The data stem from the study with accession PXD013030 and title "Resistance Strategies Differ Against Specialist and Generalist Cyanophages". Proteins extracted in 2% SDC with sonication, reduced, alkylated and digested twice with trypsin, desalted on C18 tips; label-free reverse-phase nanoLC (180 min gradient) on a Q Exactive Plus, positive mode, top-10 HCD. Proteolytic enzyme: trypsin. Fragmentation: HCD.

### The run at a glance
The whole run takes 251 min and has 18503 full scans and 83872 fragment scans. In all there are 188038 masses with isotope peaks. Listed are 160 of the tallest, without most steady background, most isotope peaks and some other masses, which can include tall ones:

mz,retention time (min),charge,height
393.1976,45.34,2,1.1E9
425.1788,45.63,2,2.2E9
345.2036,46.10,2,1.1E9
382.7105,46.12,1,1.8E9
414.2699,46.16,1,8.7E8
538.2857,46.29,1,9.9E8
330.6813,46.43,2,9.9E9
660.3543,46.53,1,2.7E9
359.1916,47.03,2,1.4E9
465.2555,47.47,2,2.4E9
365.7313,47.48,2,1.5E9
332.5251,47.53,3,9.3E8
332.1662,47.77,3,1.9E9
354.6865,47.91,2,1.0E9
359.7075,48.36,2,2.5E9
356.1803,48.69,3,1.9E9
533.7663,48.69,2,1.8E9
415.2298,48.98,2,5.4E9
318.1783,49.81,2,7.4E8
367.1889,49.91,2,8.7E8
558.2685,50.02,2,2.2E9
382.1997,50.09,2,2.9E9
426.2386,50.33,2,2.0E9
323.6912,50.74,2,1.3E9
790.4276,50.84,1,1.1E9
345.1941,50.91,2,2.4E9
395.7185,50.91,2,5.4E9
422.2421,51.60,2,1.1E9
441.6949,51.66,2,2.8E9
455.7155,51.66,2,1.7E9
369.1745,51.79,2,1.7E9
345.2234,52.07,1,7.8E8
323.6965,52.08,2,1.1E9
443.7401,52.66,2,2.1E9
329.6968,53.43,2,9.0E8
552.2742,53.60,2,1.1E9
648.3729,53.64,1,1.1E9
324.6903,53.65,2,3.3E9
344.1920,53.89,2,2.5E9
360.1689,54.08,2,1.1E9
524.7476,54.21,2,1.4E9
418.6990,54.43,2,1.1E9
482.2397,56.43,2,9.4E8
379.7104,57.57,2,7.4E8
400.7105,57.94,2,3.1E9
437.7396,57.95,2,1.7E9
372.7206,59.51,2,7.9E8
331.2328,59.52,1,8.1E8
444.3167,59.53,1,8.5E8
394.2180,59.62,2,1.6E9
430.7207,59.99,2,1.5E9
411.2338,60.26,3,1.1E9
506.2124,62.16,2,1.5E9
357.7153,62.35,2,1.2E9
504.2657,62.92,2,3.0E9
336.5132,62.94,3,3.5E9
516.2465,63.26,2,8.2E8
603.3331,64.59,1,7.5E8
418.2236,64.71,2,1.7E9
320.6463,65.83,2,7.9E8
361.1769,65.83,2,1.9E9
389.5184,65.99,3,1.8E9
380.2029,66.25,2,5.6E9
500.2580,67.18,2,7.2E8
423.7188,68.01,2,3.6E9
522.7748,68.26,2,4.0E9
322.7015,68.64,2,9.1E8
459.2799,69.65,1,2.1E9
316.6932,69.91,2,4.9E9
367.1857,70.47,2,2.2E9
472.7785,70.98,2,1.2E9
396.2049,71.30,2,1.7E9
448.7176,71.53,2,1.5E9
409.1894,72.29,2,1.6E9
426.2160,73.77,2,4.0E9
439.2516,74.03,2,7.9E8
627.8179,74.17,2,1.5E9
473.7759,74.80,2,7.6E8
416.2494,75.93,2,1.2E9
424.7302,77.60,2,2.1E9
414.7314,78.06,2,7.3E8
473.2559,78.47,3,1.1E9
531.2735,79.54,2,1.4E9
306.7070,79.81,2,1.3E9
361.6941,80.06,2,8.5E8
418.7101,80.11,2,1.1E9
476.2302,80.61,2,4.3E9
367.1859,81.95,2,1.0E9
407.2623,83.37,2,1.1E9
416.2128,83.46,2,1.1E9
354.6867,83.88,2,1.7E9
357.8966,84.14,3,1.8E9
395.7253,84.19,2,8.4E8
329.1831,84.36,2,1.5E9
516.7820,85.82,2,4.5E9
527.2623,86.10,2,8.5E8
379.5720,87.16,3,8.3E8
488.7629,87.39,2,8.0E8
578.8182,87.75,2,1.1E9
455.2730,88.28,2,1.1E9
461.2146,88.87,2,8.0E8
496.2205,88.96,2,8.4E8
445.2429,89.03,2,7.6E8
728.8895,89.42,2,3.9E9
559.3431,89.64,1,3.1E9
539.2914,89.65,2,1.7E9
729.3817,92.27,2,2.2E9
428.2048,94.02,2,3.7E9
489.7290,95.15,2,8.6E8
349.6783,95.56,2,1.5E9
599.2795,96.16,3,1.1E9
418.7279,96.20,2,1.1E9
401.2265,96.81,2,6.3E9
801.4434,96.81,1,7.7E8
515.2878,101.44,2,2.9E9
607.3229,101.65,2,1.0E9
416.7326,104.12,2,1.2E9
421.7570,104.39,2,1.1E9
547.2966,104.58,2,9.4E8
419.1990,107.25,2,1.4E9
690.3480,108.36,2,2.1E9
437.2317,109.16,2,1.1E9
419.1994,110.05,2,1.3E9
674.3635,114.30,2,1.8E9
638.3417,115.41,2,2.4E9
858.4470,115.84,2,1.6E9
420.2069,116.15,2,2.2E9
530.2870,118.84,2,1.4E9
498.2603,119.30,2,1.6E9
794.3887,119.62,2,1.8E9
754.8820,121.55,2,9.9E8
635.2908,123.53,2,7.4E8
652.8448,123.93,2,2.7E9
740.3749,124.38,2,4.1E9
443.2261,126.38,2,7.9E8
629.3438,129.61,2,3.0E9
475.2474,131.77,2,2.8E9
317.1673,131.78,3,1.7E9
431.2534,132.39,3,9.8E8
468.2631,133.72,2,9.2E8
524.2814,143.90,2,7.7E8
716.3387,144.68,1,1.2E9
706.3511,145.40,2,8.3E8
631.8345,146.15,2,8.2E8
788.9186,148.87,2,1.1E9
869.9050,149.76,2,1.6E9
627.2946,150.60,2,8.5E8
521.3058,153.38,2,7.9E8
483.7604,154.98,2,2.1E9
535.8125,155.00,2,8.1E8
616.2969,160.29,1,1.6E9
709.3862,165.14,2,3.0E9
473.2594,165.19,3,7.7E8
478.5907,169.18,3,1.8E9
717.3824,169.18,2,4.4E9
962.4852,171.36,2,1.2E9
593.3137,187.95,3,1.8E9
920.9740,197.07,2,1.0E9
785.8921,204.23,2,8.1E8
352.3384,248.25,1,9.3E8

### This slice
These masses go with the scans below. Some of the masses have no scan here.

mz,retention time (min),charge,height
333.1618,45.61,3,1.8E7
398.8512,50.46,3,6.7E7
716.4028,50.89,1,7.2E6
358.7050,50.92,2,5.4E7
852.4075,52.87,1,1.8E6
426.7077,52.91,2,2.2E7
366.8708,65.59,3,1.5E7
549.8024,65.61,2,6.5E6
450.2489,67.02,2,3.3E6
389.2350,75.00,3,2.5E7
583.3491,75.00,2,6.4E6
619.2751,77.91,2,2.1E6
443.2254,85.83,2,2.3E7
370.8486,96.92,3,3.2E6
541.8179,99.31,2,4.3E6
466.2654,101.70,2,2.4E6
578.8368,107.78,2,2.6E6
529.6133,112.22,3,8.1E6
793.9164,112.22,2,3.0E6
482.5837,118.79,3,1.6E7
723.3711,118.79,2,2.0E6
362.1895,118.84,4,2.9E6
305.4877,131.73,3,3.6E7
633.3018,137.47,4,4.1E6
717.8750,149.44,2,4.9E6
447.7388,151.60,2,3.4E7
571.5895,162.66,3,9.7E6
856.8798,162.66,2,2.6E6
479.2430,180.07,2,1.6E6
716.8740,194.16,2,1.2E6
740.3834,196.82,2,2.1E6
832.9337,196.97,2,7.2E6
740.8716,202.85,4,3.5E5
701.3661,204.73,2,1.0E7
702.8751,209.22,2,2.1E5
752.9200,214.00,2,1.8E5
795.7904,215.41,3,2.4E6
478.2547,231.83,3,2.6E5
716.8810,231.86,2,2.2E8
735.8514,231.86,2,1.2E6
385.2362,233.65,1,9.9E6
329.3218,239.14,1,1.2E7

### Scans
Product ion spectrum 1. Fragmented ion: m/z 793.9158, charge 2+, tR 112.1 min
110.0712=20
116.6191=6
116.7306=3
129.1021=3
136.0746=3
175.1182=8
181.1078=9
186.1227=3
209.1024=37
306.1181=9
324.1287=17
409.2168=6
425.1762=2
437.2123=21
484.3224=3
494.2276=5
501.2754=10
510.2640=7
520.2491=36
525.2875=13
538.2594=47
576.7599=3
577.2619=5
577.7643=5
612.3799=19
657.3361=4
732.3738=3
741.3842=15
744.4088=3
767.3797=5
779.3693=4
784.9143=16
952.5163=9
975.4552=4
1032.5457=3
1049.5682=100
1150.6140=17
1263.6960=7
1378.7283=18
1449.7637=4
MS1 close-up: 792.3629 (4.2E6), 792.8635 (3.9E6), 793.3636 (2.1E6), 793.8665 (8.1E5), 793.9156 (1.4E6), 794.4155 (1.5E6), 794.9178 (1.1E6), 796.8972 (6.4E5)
Proposed sequence: HADLTPPGADQPIVR
Match confidence: 99%
Alternative assignments: n/a
Fragment ions: {"110.0712": "H immonium", "175.1182": "y1", "181.1078": "a2", "209.1024": "b2", "306.1181": "b3-H2O", "324.1287": "b3", "409.2168": "a4", "437.2123": "b4", "484.3224": "y4", "510.2640": "a5", "520.2491": "b5-H2O", "525.2875": "y10^2+", "538.2594": "b5", "612.3799": "y5", "784.9143": "p-H2O^2+", "952.5163": "y9", "975.4552": "b10", "1032.5457": "y10-NH3", "1049.5682": "y10", "1150.6140": "y11", "1263.6960": "y12", "1378.7283": "y13", "1449.7637": "y14"}

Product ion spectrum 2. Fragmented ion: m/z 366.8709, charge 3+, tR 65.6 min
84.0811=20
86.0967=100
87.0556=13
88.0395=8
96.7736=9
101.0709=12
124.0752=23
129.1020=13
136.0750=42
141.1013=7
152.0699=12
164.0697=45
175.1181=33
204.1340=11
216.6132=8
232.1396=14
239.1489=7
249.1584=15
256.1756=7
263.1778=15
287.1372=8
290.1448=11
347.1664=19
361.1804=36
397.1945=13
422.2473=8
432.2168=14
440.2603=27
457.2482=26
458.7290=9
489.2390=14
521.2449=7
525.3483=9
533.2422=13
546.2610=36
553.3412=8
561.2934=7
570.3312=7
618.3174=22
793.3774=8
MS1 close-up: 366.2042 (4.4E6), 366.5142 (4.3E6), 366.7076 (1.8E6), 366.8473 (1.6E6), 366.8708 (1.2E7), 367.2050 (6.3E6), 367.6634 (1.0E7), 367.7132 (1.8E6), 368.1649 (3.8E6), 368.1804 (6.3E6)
Proposed sequence: VRPSLGGAADR
Match confidence: 99%
Alternative assignments: n/a
Fragment ions: {"86.0967": "L/I immonium", "88.0395": "D immonium", "175.1181": "y1", "216.6132": "y4^2+", "239.1489": "b2-NH3", "256.1756": "b2", "290.1448": "y2", "361.1804": "y3", "422.2473": "b4-H2O", "432.2168": "y4", "440.2603": "b4", "489.2390": "y5", "525.3483": "a5", "546.2610": "y6", "553.3412": "b5"}

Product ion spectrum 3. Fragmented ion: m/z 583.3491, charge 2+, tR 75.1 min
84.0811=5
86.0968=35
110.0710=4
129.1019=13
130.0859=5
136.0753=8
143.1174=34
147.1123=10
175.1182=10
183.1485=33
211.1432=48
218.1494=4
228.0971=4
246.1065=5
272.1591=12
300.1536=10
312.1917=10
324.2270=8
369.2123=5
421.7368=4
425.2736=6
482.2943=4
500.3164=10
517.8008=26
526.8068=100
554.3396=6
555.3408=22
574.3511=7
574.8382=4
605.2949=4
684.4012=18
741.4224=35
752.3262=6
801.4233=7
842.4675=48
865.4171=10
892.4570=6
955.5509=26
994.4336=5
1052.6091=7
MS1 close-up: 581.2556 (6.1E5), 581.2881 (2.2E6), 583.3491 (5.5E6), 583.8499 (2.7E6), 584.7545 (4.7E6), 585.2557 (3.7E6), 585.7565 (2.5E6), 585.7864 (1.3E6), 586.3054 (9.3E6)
Proposed sequence: IPLTGPSPK(cam)AK
Match confidence: 75%
Alternative assignments: something else - 25%
Fragment ions: {"84.0811": "K-NH3 immonium", "86.0968": "L/I immonium", "129.1019": "y1-H2O", "130.0859": "y1-NH3", "147.1123": "y1", "183.1485": "a2", "211.1432": "b2", "218.1494": "y2", "272.1591": "LTG internal", "312.1917": "PLT internal", "324.2270": "b3", "369.2123": "PLTG internal", "421.7368": "y8^2+", "425.2736": "b4", "482.2943": "b5", "500.3164": "y4", "517.8008": "y10-H2O^2+", "526.8068": "y10^2+", "574.8382": "p-NH3^2+", "684.4012": "y6", "741.4224": "y7", "842.4675": "y8", "955.5509": "y9", "1052.6091": "y10"}

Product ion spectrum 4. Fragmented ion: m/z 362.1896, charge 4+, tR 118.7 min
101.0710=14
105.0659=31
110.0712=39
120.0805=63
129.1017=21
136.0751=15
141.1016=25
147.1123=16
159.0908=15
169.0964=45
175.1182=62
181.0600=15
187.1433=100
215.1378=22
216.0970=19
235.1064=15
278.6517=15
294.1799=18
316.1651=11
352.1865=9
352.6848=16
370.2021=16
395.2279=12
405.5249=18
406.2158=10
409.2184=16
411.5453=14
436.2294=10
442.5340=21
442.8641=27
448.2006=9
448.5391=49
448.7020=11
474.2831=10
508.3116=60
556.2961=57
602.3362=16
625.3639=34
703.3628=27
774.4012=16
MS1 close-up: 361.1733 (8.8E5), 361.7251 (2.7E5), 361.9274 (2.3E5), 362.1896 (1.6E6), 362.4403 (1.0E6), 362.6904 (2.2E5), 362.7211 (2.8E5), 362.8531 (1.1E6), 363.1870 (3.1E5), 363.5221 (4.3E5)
Proposed sequence: NVHDQLHQIWR
Match confidence: 99%
Alternative assignments: n/a
Fragment ions: {"101.0710": "Q immonium", "110.0712": "H immonium", "159.0908": "W immonium", "175.1182": "y1", "370.2021": "y5^2+", "411.5453": "y9^3+", "474.2831": "y3", "602.3362": "y4"}

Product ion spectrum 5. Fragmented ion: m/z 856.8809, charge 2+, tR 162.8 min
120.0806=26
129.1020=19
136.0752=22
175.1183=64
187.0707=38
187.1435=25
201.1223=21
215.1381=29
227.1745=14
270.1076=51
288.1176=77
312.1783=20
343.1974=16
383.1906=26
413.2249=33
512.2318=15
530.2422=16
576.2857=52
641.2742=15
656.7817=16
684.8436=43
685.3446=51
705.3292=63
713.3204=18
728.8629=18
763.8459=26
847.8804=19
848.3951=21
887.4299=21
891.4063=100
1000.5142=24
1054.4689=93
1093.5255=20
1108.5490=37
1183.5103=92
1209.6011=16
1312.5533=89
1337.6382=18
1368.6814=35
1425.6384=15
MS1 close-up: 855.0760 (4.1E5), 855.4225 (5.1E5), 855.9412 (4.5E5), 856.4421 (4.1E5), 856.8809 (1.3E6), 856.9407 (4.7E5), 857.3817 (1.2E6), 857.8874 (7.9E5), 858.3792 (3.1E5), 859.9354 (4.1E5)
Proposed sequence: GETLEEYWEYTHR
Match confidence: 99%
Alternative assignments: n/a
Fragment ions: {"136.0752": "Y immonium", "175.1183": "y1", "187.0707": "b2", "187.1435": "TL-CO internal", "215.1381": "TL internal", "270.1076": "b3-H2O", "288.1176": "b3", "312.1783": "y2", "383.1906": "b4-H2O", "413.2249": "y3", "512.2318": "b5-H2O", "530.2422": "b5", "576.2857": "y4", "641.2742": "b6-H2O", "656.7817": "y9^2+", "705.3292": "y5", "713.3204": "y10^2+", "763.8459": "y11^2+", "847.8804": "p-H2O^2+", "891.4063": "y6", "1054.4689": "y7", "1183.5103": "y8", "1312.5533": "y9", "1425.6384": "y10"}

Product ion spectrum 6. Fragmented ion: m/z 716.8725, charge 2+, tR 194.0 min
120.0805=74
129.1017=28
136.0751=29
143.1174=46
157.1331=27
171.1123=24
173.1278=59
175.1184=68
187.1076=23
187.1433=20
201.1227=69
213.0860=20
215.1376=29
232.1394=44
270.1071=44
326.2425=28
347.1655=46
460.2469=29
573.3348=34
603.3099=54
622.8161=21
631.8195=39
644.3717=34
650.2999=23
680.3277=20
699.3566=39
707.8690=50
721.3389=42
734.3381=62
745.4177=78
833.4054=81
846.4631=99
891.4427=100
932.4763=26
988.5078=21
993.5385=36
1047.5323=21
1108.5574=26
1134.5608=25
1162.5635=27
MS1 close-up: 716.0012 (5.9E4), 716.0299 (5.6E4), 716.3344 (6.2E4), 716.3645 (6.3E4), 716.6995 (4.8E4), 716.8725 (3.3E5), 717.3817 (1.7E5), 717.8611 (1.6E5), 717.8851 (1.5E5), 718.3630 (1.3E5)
Proposed sequence: SLANGVGLAWW(diox)AR
Match confidence: 45%
Alternative assignments: SLANGVGLAW(diox)WAR - 45%
Fragment ions for the first candidate: {"173.1278": "a2", "175.1184": "y1", "201.1227": "b2", "650.2999": "y4", "707.8690": "p-H2O^2+", "721.3389": "y5", "891.4427": "y7", "1047.5323": "y9"}

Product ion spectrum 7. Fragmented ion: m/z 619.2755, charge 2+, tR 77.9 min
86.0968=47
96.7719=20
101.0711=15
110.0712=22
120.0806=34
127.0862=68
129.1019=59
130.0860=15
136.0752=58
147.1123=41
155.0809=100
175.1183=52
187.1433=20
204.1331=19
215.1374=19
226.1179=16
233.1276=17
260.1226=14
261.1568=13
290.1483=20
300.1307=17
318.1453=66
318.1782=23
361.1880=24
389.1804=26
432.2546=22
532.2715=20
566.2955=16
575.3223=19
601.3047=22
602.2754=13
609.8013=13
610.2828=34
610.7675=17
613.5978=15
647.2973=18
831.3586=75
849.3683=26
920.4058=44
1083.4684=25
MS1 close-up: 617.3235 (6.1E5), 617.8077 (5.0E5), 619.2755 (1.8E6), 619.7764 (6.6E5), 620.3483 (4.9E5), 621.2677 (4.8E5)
Proposed sequence: GPYAW(ox)DVDGNK
Match confidence: 90%
Alternative assignments: n/a
Fragment ions: {"127.0862": "a2", "129.1019": "y1-H2O", "130.0860": "y1-NH3", "136.0752": "Y immonium", "147.1123": "y1", "155.0809": "b2", "261.1568": "y2", "290.1483": "a3", "300.1307": "b3-H2O", "318.1453": "b3", "318.1782": "y3", "361.1880": "a4", "389.1804": "b4", "532.2715": "y5", "610.7675": "p-NH3^2+", "647.2973": "y6", "831.3586": "y7-H2O", "849.3683": "y7", "920.4058": "y8", "1083.4684": "y9"}

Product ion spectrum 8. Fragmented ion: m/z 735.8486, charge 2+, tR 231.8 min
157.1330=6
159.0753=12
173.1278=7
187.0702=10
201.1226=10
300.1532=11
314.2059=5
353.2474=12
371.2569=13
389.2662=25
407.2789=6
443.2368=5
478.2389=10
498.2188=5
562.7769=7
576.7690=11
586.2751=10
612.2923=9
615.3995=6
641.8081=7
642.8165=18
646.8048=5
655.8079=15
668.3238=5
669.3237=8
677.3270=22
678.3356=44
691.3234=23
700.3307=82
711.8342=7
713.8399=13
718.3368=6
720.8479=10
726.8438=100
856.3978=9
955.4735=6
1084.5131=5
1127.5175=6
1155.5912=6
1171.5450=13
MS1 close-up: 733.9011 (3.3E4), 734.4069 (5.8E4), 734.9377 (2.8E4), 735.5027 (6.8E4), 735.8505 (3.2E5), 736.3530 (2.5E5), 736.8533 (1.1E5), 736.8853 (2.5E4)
Proposed sequence: no confident match

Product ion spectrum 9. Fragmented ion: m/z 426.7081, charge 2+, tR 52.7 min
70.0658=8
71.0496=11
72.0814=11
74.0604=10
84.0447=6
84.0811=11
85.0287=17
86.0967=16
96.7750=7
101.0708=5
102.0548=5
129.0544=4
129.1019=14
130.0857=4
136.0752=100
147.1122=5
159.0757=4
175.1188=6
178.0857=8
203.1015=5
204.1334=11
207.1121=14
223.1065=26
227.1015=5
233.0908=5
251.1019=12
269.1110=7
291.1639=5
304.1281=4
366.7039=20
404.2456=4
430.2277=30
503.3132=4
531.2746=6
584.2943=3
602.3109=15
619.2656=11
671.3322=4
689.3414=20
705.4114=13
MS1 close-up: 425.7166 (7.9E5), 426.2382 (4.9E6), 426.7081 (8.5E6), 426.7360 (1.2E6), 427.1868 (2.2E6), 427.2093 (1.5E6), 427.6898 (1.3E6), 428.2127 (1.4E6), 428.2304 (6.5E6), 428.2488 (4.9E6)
Proposed sequence: YSATPEGK
Match confidence: 99%
Alternative assignments: n/a
Fragment ions: {"70.0658": "P immonium", "74.0604": "T immonium", "84.0447": "E-H2O immonium", "84.0811": "K-NH3 immonium", "102.0548": "E immonium", "129.1019": "y1-H2O", "130.0857": "y1-NH3", "136.0752": "Y immonium", "147.1122": "y1", "159.0757": "SA internal", "204.1334": "y2", "223.1065": "a2", "227.1015": "PE internal", "233.0908": "b2-H2O", "251.1019": "b2", "304.1281": "b3-H2O", "430.2277": "y4", "531.2746": "y5", "602.3109": "y6", "671.3322": "y7-H2O", "689.3414": "y7"}

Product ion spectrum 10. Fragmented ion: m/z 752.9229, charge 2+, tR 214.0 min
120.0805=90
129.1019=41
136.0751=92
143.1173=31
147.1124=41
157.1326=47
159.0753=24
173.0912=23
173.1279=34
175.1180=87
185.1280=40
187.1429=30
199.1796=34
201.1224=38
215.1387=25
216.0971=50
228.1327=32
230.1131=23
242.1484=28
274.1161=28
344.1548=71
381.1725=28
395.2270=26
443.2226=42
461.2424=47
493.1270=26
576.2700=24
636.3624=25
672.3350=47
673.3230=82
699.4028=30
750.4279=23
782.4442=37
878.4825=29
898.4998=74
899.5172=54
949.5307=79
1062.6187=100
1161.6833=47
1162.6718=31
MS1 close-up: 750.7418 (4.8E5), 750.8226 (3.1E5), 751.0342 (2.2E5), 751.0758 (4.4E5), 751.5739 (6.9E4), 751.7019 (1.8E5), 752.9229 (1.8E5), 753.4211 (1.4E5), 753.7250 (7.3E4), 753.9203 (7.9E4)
Proposed sequence: TNQVLAQIELFTK
Match confidence: 99%
Alternative assignments: n/a
Fragment ions: {"120.0805": "F immonium", "129.1019": "y1-H2O", "147.1124": "y1", "216.0971": "b2", "344.1548": "b3", "395.2270": "y3", "443.2226": "b4", "636.3624": "y11-H2O^2+", "949.5307": "y8", "1062.6187": "y9", "1161.6833": "y10"}

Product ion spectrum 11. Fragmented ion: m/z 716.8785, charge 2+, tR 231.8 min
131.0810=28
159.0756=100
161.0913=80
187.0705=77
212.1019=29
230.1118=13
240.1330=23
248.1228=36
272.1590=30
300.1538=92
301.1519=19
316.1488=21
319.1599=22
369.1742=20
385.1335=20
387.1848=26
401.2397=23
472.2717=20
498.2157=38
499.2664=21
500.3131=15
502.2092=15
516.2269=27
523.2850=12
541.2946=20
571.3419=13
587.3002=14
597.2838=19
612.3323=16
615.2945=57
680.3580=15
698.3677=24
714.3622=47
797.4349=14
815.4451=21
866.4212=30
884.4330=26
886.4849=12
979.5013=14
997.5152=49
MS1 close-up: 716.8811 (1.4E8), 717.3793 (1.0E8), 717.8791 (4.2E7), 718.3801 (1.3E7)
Proposed sequence: DAISEVVSTLVASAA
Match confidence: 99%
Alternative assignments: n/a
Fragment ions: {"159.0756": "a2", "161.0913": "y2", "187.0705": "b2", "230.1118": "y3-H2O", "248.1228": "y3", "272.1590": "a3", "300.1538": "b3", "301.1519": "y4-H2O", "316.1488": "SEV internal", "319.1599": "y4", "369.1742": "b4-H2O", "387.1848": "b4", "401.2397": "VSTL internal", "498.2157": "b5-H2O", "516.2269": "b5", "587.3002": "a6", "597.2838": "b6-H2O", "615.2945": "b6", "714.3622": "b7", "884.4330": "b9-H2O", "997.5152": "b10-H2O"}

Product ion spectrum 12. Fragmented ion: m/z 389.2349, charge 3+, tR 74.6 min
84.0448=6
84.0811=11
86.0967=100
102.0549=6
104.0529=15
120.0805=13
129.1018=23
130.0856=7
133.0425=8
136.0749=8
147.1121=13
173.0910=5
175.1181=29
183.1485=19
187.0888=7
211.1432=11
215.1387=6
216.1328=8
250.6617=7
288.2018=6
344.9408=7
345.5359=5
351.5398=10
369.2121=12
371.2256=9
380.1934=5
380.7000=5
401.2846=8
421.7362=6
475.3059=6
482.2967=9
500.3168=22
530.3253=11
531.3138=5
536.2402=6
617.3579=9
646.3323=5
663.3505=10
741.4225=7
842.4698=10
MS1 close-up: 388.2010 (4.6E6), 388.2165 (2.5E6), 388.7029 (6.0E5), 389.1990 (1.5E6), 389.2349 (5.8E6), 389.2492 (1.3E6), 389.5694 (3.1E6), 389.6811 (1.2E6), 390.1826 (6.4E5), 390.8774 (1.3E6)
Proposed sequence: IPLTGPSPK(cam)AK
Match confidence: 70%
Alternative assignments: something else - 30%
Fragment ions: {"84.0811": "K-NH3 immonium", "86.0967": "L/I immonium", "129.1018": "y1-H2O", "130.0856": "y1-NH3", "147.1121": "y1", "183.1485": "a2", "211.1432": "b2", "215.1387": "LT internal", "250.6617": "y4^2+", "351.5398": "y10^3+", "369.2121": "PLTG internal", "421.7362": "y8^2+", "482.2967": "b5", "500.3168": "y4", "741.4225": "y7", "842.4698": "y8"}

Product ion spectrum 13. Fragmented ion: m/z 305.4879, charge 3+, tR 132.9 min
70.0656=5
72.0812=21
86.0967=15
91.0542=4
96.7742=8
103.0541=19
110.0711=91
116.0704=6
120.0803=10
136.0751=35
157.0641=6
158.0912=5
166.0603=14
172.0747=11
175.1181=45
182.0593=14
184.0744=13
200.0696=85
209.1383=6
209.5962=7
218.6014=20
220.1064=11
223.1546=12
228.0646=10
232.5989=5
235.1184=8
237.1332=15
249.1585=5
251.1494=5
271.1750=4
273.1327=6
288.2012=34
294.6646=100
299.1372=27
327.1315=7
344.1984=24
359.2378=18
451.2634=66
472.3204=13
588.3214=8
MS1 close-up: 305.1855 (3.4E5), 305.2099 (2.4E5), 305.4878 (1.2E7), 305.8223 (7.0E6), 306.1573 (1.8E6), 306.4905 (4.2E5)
Proposed sequence: SE(-h2o)QHYLR
Match confidence: 55%
Alternative assignments: S(-h2o)EQHYLR - 30%
Fragment ions for the first candidate: {"86.0967": "L/I immonium", "110.0711": "H immonium", "136.0751": "Y immonium", "158.0912": "y1-NH3", "175.1181": "y1", "232.5989": "b4^2+", "271.1750": "y2-NH3", "288.2012": "y2", "294.6646": "y4^2+", "327.1315": "b3", "451.2634": "y3", "588.3214": "y4"}

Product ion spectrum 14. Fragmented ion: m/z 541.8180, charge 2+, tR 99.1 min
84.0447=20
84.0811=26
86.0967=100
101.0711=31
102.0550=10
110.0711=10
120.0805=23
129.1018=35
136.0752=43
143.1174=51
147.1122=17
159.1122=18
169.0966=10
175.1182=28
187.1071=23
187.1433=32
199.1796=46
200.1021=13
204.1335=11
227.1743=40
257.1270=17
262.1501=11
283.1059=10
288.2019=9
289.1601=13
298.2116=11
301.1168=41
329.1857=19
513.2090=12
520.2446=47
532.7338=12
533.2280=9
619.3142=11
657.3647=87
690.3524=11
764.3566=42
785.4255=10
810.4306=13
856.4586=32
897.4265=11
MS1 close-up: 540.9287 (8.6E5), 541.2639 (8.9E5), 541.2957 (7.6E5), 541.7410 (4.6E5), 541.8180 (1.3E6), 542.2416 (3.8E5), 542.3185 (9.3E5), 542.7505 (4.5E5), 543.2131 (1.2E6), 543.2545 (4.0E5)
Proposed sequence: LLAQPGLQSR
Match confidence: 80%
Alternative assignments: LLAERPDIR - 15%
Fragment ions for the first candidate: {"84.0447": "Q-NH3 immonium", "86.0967": "L/I immonium", "101.0711": "Q immonium", "175.1182": "y1", "199.1796": "a2", "227.1743": "b2", "262.1501": "y2", "298.2116": "b3", "329.1857": "y6^2+", "657.3647": "y6", "785.4255": "y7", "856.4586": "y8"}

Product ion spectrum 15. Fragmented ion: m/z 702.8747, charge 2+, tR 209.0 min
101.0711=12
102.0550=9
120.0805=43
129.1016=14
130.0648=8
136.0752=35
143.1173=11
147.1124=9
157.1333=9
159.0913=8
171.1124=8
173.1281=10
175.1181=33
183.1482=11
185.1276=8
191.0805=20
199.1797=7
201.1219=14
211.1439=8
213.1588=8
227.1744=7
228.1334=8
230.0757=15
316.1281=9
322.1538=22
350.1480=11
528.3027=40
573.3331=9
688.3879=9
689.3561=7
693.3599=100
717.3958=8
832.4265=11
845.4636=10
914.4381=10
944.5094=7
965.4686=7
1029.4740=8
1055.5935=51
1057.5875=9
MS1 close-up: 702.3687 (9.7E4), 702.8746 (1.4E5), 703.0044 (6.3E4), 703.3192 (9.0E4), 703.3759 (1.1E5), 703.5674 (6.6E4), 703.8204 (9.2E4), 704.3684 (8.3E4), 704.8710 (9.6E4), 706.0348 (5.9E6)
Proposed sequence: YWPLQQFGPLR
Match confidence: 90%
Alternative assignments: n/a
Fragment ions: {"101.0711": "Q immonium", "120.0805": "F immonium", "136.0752": "Y immonium", "159.0913": "W immonium", "175.1181": "y1", "183.1482": "PL-CO internal", "211.1439": "PL internal", "322.1538": "a2", "350.1480": "b2", "528.3027": "y9^2+", "717.3958": "y6", "845.4636": "y7", "1055.5935": "y9"}

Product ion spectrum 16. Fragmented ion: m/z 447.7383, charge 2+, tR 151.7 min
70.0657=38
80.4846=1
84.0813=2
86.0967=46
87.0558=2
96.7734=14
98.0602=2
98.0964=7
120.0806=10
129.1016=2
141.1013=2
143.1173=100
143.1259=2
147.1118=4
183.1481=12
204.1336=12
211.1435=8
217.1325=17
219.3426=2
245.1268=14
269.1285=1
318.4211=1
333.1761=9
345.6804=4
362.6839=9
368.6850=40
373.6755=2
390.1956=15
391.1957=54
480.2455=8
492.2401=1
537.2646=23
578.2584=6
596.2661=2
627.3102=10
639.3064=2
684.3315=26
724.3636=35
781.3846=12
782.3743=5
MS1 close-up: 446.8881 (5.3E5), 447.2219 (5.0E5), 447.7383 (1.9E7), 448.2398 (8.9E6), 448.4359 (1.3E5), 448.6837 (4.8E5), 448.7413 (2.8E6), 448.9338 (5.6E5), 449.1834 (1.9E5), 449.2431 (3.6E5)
Proposed sequence: LPFFGE(cam)K
Match confidence: 60%
Alternative assignments: LPFFGEK(cam) - 15%; something else - 25%
Fragment ions for the first candidate: {"70.0657": "P immonium", "84.0813": "K-NH3 immonium", "86.0967": "L/I immonium", "120.0806": "F immonium", "129.1016": "y1-H2O", "147.1118": "y1", "183.1481": "a2", "211.1435": "b2", "217.1325": "PF-CO internal", "245.1268": "PF internal", "333.1761": "y2", "390.1956": "y3", "391.1957": "y6^2+", "537.2646": "y4", "684.3315": "y5", "781.3846": "y6"}

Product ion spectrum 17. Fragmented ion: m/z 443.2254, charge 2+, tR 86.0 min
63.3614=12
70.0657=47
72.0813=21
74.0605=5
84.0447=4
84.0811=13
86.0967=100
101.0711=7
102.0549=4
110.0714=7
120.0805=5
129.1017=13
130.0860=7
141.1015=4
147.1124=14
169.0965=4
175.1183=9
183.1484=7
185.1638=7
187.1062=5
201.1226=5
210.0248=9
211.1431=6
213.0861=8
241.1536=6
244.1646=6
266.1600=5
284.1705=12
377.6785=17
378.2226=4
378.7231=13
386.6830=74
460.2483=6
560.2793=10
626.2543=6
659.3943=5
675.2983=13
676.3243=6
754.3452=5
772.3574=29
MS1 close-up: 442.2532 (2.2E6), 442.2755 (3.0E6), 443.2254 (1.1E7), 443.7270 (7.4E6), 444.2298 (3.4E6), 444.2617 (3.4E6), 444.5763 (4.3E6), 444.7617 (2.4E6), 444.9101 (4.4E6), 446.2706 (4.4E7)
Proposed sequence: IPDFEHK
Match confidence: 99%
Alternative assignments: n/a
Fragment ions: {"70.0657": "P immonium", "84.0447": "E-H2O immonium", "84.0811": "K-NH3 immonium", "86.0967": "L/I immonium", "102.0549": "E immonium", "110.0714": "H immonium", "120.0805": "F immonium", "129.1017": "y1-H2O", "130.0860": "y1-NH3", "147.1124": "y1", "183.1484": "a2", "211.1431": "b2", "213.0861": "PD internal", "266.1600": "y2-H2O", "284.1705": "y2", "377.6785": "y6-H2O^2+", "386.6830": "y6^2+", "560.2793": "y4", "626.2543": "PDFEH internal", "754.3452": "y6-H2O", "772.3574": "y6"}

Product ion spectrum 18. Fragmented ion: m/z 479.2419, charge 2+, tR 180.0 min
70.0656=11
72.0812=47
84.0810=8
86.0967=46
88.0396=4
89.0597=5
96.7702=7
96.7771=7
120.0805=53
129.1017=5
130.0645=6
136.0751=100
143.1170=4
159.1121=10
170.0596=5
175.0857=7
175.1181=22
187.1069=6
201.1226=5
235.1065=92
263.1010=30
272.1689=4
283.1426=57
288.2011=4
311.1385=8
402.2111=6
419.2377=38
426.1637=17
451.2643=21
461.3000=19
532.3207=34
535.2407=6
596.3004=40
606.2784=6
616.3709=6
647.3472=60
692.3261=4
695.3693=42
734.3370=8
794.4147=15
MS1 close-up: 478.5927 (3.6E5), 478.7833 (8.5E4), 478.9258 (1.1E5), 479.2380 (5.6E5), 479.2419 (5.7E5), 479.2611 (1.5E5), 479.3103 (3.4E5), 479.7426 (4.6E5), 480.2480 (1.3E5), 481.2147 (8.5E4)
Proposed sequence: YFDIPFR
Match confidence: 99%
Alternative assignments: n/a
Fragment ions: {"70.0656": "P immonium", "86.0967": "L/I immonium", "88.0396": "D immonium", "120.0805": "F immonium", "136.0751": "Y immonium", "175.1181": "y1", "235.1065": "FD-CO internal", "263.1010": "FD internal", "283.1426": "a2", "311.1385": "b2", "402.2111": "y3-NH3", "419.2377": "y3", "426.1637": "b3", "532.3207": "y4", "647.3472": "y5", "794.4147": "y6"}

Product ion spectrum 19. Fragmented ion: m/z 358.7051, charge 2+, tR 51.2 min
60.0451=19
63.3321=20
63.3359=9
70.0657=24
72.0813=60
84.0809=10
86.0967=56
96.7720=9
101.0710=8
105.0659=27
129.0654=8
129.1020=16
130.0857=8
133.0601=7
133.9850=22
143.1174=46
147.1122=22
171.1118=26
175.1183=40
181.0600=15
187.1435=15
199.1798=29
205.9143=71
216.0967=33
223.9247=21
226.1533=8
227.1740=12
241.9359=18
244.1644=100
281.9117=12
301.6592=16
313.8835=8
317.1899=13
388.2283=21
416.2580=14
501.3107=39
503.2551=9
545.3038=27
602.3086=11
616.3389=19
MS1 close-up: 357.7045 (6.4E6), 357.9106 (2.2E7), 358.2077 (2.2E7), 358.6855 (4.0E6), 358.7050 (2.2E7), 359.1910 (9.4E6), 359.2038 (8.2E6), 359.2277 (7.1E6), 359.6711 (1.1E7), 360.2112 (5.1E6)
Proposed sequence: SQLAAAR
Match confidence: 90%
Alternative assignments: n/a
Fragment ions: {"60.0451": "a1", "86.0967": "L/I immonium", "101.0710": "Q immonium", "175.1183": "y1", "216.0967": "b2", "317.1899": "y3", "388.2283": "y4", "501.3107": "y5"}

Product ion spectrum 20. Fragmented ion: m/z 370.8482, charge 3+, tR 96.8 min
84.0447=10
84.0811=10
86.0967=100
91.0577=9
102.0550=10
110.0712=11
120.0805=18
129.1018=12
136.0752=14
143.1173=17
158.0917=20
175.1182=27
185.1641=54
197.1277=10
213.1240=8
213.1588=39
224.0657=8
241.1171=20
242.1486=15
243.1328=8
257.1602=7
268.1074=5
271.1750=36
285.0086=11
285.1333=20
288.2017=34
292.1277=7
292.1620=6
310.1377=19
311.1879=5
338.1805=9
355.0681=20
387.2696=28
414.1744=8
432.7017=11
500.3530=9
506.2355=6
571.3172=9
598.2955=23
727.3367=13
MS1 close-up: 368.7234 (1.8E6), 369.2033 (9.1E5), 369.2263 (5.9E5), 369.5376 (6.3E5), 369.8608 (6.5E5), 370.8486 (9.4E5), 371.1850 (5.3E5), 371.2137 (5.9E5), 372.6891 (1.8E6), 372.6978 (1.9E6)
Proposed sequence: VFHEPYYR
Match confidence: 99%
Alternative assignments: n/a
Fragment ions: {"84.0447": "E-H2O immonium", "102.0550": "E immonium", "110.0712": "H immonium", "120.0805": "F immonium", "136.0752": "Y immonium", "158.0917": "y1-NH3", "175.1182": "y1", "338.1805": "y2", "414.1744": "FHE internal", "432.7017": "y6^2+", "506.2355": "y7^2+", "598.2955": "y4", "727.3367": "y5"}

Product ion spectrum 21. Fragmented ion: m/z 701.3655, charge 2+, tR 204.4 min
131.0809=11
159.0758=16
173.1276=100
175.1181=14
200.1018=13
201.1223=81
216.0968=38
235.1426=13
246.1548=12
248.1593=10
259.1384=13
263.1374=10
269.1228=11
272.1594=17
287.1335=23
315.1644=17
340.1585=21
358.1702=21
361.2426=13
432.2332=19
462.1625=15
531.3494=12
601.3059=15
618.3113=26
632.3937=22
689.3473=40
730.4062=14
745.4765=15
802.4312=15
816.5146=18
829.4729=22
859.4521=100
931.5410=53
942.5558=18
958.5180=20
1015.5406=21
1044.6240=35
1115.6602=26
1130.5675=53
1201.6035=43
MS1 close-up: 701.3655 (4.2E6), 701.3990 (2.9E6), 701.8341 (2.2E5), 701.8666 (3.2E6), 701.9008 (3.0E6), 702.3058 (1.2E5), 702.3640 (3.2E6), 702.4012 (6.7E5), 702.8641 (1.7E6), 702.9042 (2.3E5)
Proposed sequence: SLAN(deam)GVGLAWWAR
Match confidence: 99%
Alternative assignments: n/a
Fragment ions: {"173.1276": "a2", "175.1181": "y1", "201.1223": "b2", "246.1548": "y2", "272.1594": "b3", "432.2332": "y3", "601.3059": "y11^2+", "618.3113": "y4", "689.3473": "y5", "802.4312": "y6", "859.4521": "y7", "958.5180": "y8", "1015.5406": "y9", "1130.5675": "y10", "1201.6035": "y11"}

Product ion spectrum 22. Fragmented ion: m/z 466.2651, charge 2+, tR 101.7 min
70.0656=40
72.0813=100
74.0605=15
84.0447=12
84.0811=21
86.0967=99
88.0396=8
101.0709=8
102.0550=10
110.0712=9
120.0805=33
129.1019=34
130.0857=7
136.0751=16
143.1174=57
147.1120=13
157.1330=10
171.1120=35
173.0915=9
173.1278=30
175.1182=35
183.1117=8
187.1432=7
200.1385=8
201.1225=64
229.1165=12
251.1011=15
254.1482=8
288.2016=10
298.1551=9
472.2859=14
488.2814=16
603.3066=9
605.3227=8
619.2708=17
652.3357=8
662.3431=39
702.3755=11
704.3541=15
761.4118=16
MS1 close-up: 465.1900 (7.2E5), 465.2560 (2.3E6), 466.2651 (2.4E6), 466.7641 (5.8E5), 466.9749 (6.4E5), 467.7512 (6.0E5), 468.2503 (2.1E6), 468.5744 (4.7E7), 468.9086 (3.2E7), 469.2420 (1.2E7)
Proposed sequence: GLVGSTLER
Match confidence: 98%
Alternative assignments: n/a
Fragment ions: {"72.0813": "V immonium", "74.0605": "T immonium", "84.0447": "E-H2O immonium", "86.0967": "L/I immonium", "102.0550": "E immonium", "143.1174": "a2", "171.1120": "b2", "175.1182": "y1", "605.3227": "y5", "662.3431": "y6", "761.4118": "y7"}

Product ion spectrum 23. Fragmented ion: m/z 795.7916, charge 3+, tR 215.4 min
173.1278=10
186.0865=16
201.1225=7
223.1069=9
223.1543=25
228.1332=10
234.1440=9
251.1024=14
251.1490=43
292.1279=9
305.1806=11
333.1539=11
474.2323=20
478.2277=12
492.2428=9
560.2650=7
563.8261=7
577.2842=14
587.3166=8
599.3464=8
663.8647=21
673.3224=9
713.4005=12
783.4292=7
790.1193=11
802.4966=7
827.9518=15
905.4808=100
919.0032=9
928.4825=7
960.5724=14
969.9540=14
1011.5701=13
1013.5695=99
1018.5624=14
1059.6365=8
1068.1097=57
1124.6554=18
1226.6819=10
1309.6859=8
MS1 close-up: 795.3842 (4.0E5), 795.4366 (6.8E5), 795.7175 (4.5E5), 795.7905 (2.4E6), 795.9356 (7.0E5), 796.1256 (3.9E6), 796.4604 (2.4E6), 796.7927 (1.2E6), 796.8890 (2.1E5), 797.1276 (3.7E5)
Proposed sequence: HLLGRPPINQAEVSAAISLIASK
Match confidence: 99%
Alternative assignments: n/a
Fragment ions: {"201.1225": "y4-NH3^2+", "223.1543": "a2", "228.1332": "IN internal", "234.1440": "y2", "251.1490": "b2", "305.1806": "y3", "563.8261": "b10^2+", "599.3464": "b11^2+", "663.8647": "b12^2+", "713.4005": "b13^2+", "783.4292": "b15-H2O^2+", "790.1193": "p-NH3^3+", "802.4966": "y8", "827.9518": "b16^2+", "919.0032": "b18-H2O^2+", "960.5724": "y10", "1011.5701": "y20^2+", "1059.6365": "y11", "1068.1097": "y21^2+", "1124.6554": "y22^2+", "1309.6859": "b12-NH3"}

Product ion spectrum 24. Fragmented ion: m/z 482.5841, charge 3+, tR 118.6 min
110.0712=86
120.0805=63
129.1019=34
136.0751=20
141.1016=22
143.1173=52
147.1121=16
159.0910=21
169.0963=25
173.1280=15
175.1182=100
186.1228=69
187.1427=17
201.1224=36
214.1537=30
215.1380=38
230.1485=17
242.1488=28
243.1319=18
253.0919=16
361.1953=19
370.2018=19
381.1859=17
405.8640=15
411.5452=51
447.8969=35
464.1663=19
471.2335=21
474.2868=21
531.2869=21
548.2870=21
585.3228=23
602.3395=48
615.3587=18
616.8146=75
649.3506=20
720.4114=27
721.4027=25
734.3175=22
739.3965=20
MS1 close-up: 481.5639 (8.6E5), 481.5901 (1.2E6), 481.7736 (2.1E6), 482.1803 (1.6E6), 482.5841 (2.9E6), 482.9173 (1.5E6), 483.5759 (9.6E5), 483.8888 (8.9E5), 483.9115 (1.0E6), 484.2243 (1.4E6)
Same neutral mass as scan 4, in a different charge state and at about the same time. Recurring here: scan 4's y1, y4, y5^2+ and y9^3+.
Proposed sequence: NVHDQLHQIWR
Match confidence: 99%
Alternative assignments: n/a
Fragment ions: {"110.0712": "H immonium", "159.0910": "W immonium", "175.1182": "y1", "186.1228": "a2", "214.1537": "QL-CO internal", "242.1488": "QL internal", "253.0919": "HD internal", "361.1953": "y2", "370.2018": "y5^2+", "411.5452": "y9^3+", "548.2870": "y8^2+", "602.3395": "y4", "616.8146": "y9^2+", "739.3965": "y5"}

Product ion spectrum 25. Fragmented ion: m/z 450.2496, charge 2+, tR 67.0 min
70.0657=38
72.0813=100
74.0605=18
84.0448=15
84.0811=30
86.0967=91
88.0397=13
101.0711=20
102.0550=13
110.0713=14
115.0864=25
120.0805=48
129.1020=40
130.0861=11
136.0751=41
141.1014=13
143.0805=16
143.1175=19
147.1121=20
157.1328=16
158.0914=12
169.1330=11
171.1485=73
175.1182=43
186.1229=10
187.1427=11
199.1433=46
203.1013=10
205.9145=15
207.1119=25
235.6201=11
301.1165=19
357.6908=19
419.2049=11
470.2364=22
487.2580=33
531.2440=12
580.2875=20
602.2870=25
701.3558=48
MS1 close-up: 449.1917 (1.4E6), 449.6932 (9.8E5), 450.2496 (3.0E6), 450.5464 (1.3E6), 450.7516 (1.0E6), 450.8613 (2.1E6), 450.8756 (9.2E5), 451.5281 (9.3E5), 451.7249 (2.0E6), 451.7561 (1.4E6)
Proposed sequence: VVVDSPAGR
Match confidence: 99%
Alternative assignments: n/a
Fragment ions: {"70.0657": "P immonium", "72.0813": "V immonium", "88.0397": "D immonium", "158.0914": "y1-NH3", "171.1485": "a2", "175.1182": "y1", "199.1433": "b2", "235.6201": "y5-NH3^2+", "470.2364": "y5-NH3", "487.2580": "y5", "602.2870": "y6", "701.3558": "y7"}

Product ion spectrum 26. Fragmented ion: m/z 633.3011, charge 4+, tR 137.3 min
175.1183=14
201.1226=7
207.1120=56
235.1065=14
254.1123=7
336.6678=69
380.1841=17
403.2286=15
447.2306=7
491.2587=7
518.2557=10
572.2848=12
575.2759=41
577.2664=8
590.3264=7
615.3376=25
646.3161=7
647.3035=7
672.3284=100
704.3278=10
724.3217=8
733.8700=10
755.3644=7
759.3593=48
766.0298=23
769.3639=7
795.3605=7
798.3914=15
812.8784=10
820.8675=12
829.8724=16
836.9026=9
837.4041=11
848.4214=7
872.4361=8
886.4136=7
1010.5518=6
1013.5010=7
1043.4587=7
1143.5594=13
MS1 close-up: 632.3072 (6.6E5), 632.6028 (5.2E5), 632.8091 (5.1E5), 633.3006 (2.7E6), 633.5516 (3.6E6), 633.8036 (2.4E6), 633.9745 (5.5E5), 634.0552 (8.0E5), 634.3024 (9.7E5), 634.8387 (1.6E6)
Proposed sequence: AYWGLHDEASKEPSSISPGDVER
Match confidence: 99%
Alternative assignments: n/a
Fragment ions: {"175.1183": "y1", "201.1226": "SI internal", "207.1120": "a2", "235.1065": "b2", "336.6678": "y6^2+", "380.1841": "y7^2+", "403.2286": "y3", "518.2557": "y4", "572.2848": "y11^2+", "575.2759": "y5", "647.3035": "y18^3+", "672.3284": "y6", "759.3593": "y7", "766.0298": "y21^3+", "820.8675": "b15-H2O^2+", "829.8724": "b15^2+", "872.4361": "y8", "886.4136": "b16^2+", "1043.4587": "b9", "1143.5594": "y11"}

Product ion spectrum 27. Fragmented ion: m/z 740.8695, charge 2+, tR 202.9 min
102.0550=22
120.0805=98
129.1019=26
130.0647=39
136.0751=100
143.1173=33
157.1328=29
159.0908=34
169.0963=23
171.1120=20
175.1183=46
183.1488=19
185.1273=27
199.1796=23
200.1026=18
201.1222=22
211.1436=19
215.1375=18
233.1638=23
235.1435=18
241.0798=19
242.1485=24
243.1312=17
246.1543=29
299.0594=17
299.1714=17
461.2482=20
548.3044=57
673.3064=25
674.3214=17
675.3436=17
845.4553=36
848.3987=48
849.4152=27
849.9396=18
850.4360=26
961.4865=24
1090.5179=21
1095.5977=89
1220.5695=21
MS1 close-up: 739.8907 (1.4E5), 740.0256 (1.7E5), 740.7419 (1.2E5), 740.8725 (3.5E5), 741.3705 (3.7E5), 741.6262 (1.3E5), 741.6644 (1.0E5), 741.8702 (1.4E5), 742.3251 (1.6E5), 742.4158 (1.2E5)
Proposed sequence: no reliable match

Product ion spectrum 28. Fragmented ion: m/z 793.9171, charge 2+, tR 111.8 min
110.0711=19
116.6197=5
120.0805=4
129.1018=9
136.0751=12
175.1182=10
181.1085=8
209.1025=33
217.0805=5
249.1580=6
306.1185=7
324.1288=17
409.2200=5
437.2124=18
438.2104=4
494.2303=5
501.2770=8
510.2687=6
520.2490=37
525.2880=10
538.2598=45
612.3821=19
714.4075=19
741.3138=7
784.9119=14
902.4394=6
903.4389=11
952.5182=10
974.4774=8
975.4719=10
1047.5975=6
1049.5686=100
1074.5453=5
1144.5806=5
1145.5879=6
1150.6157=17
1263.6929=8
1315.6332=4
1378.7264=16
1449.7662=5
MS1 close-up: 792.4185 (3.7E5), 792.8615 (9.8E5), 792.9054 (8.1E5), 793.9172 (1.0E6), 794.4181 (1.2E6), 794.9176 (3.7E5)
The same precursor as scan 1 and at about the same time. The peaks in common include that scan's y5, y9, y10, y10^2+, y11, y12, y13 and y14.
Proposed sequence: HADLTPPGADQPIVR
Match confidence: 99%
Alternative assignments: n/a
Fragment ions: {"110.0711": "H immonium", "175.1182": "y1", "181.1085": "a2", "209.1025": "b2", "306.1185": "b3-H2O", "324.1288": "b3", "409.2200": "a4", "437.2124": "b4", "510.2687": "a5", "520.2490": "b5-H2O", "525.2880": "y10^2+", "538.2598": "b5", "612.3821": "y5", "784.9119": "p-H2O^2+", "952.5182": "y9", "1049.5686": "y10", "1150.6157": "y11", "1263.6929": "y12", "1378.7264": "y13", "1449.7662": "y14"}

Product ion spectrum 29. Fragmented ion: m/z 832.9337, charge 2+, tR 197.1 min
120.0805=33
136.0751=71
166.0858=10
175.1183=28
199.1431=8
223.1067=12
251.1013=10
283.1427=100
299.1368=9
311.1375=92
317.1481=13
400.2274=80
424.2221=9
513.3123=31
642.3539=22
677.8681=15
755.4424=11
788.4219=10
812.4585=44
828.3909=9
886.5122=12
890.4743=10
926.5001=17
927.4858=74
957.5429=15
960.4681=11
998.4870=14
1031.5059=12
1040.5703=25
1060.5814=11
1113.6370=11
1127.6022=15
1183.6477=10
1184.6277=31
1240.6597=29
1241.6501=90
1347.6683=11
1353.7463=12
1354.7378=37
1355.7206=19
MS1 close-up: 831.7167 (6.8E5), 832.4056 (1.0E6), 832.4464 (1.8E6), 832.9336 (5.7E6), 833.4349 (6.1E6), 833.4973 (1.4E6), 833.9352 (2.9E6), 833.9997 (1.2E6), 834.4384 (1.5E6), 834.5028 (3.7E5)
Proposed sequence: FYLGGSLN(deam)GLELPQR
Match confidence: 99%
Alternative assignments: n/a
Fragment ions: {"120.0805": "F immonium", "136.0751": "Y immonium", "175.1183": "y1", "283.1427": "a2", "311.1375": "b2", "400.2274": "y3", "424.2221": "b3", "513.3123": "y4", "642.3539": "y5", "677.8681": "y13^2+", "755.4424": "y6", "812.4585": "y7", "927.4858": "y8", "1040.5703": "y9", "1127.6022": "y10", "1184.6277": "y11", "1241.6501": "y12", "1354.7378": "y13"}

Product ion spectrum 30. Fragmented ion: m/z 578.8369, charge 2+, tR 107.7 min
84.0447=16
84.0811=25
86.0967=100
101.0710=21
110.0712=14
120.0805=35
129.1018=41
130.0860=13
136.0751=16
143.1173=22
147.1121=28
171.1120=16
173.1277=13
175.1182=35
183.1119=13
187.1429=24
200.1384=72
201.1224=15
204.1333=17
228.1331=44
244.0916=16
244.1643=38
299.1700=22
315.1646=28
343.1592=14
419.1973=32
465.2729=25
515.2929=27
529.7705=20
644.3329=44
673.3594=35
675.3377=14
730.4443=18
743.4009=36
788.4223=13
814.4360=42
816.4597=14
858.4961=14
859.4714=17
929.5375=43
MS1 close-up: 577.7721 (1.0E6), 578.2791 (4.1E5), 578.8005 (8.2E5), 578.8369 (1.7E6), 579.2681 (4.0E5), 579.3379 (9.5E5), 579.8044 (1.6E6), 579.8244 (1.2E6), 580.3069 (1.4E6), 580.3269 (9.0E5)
Proposed sequence: NLAQIK(cam)DLGK
Match confidence: 60%
Alternative assignments: NLAQIKD(cam)LGK - 10%; something else - 30%
Fragment ions for the first candidate: {"84.0447": "Q-NH3 immonium", "84.0811": "K-NH3 immonium", "86.0967": "L/I immonium", "101.0710": "Q immonium", "129.1018": "y1-H2O", "130.0860": "y1-NH3", "147.1121": "y1", "200.1384": "a2", "204.1333": "y2", "228.1331": "b2", "299.1700": "b3", "465.2729": "y8^2+", "730.4443": "y6", "858.4961": "y7", "929.5375": "y8"}

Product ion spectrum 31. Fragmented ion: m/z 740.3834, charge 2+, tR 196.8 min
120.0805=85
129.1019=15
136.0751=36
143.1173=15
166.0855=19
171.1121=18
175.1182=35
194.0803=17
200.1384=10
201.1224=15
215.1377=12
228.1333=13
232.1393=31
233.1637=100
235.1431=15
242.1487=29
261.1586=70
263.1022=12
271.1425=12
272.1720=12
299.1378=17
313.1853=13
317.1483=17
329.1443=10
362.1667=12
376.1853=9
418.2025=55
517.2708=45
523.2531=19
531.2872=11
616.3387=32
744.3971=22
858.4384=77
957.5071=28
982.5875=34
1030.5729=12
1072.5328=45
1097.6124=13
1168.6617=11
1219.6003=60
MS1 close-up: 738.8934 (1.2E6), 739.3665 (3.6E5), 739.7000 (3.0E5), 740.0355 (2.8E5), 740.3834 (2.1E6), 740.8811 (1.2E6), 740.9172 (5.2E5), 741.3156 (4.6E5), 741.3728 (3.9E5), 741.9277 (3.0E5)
Proposed sequence: FLFDVNQVVGEGR
Match confidence: 99%
Alternative assignments: n/a
Fragment ions: {"120.0805": "F immonium", "175.1182": "y1", "200.1384": "QV-CO internal", "228.1333": "QV internal", "232.1393": "y2", "233.1637": "a2", "261.1586": "b2", "263.1022": "FD internal", "329.1443": "DVN internal", "362.1667": "FDV internal", "376.1853": "LFD internal", "418.2025": "y4", "517.2708": "y5", "523.2531": "b4", "616.3387": "y6", "744.3971": "y7", "858.4384": "y8", "957.5071": "y9", "1072.5328": "y10", "1219.6003": "y11"}

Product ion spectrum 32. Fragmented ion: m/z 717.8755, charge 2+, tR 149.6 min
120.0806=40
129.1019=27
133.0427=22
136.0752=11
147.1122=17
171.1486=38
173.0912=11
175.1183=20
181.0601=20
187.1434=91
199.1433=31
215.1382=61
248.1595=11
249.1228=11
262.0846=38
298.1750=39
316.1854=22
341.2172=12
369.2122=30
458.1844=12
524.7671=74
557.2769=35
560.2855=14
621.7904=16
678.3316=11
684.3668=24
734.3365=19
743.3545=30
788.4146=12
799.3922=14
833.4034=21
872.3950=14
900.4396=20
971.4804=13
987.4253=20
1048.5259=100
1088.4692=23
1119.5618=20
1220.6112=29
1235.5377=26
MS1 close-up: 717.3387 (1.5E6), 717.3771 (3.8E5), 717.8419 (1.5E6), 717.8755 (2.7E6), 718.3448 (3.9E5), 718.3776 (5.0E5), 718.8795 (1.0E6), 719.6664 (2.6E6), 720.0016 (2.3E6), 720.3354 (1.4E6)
Proposed sequence: TLTAPYNDLEAVK
Match confidence: 90%
Alternative assignments: n/a
Fragment ions: {"129.1019": "y1-H2O", "136.0752": "Y immonium", "147.1122": "y1", "173.0912": "TA internal", "187.1434": "a2", "215.1382": "b2", "298.1750": "b3-H2O", "316.1854": "b3", "369.2122": "b4-H2O", "524.7671": "y9^2+", "560.2855": "y10^2+", "788.4146": "y7", "971.4804": "b9-H2O", "1048.5259": "y9", "1119.5618": "y10", "1220.6112": "y11"}

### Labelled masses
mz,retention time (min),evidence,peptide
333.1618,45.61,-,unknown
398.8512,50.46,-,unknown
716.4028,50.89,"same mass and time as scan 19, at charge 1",SQLAAAR
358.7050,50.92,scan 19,SQLAAAR
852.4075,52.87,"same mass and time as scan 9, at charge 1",YSATPEGK
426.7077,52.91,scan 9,YSATPEGK
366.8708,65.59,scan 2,VRPSLGGAADR
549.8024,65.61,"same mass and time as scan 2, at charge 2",VRPSLGGAADR
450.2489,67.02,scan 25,VVVDSPAGR
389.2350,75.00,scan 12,IPLTGPSPK(cam)AK (uncertain)
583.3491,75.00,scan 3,IPLTGPSPK(cam)AK (uncertain)
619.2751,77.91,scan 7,GPYAW(ox)DVDGNK
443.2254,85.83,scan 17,IPDFEHK
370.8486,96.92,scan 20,VFHEPYYR
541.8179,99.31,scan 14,LLAQPGLQSR (uncertain)
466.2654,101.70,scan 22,GLVGSTLER
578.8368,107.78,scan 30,NLAQIK(cam)DLGK (uncertain)
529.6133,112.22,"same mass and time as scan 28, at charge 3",HADLTPPGADQPIVR
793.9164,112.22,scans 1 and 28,HADLTPPGADQPIVR
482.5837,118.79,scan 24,NVHDQLHQIWR
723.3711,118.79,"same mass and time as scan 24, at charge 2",NVHDQLHQIWR
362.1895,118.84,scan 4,NVHDQLHQIWR
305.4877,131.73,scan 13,SE(-h2o)QHYLR (site uncertain)
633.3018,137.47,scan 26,AYWGLHDEASKEPSSISPGDVER
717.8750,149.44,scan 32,TLTAPYNDLEAVK
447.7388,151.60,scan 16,LPFFGE(cam)K (uncertain)
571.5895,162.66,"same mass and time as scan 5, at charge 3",GETLEEYWEYTHR
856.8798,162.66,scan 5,GETLEEYWEYTHR
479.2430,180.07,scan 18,YFDIPFR
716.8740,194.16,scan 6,SLANGVGLAWW(diox)AR (site uncertain)
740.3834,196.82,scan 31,FLFDVNQVVGEGR
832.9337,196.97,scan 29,FYLGGSLN(deam)GLELPQR
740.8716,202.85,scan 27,unknown
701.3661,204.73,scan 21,SLAN(deam)GVGLAWWAR
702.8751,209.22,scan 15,YWPLQQFGPLR
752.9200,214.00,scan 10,TNQVLAQIELFTK
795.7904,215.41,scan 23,HLLGRPPINQAEVSAAISLIASK
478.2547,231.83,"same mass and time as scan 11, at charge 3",DAISEVVSTLVASAA
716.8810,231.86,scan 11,DAISEVVSTLVASAA
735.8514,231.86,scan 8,unknown
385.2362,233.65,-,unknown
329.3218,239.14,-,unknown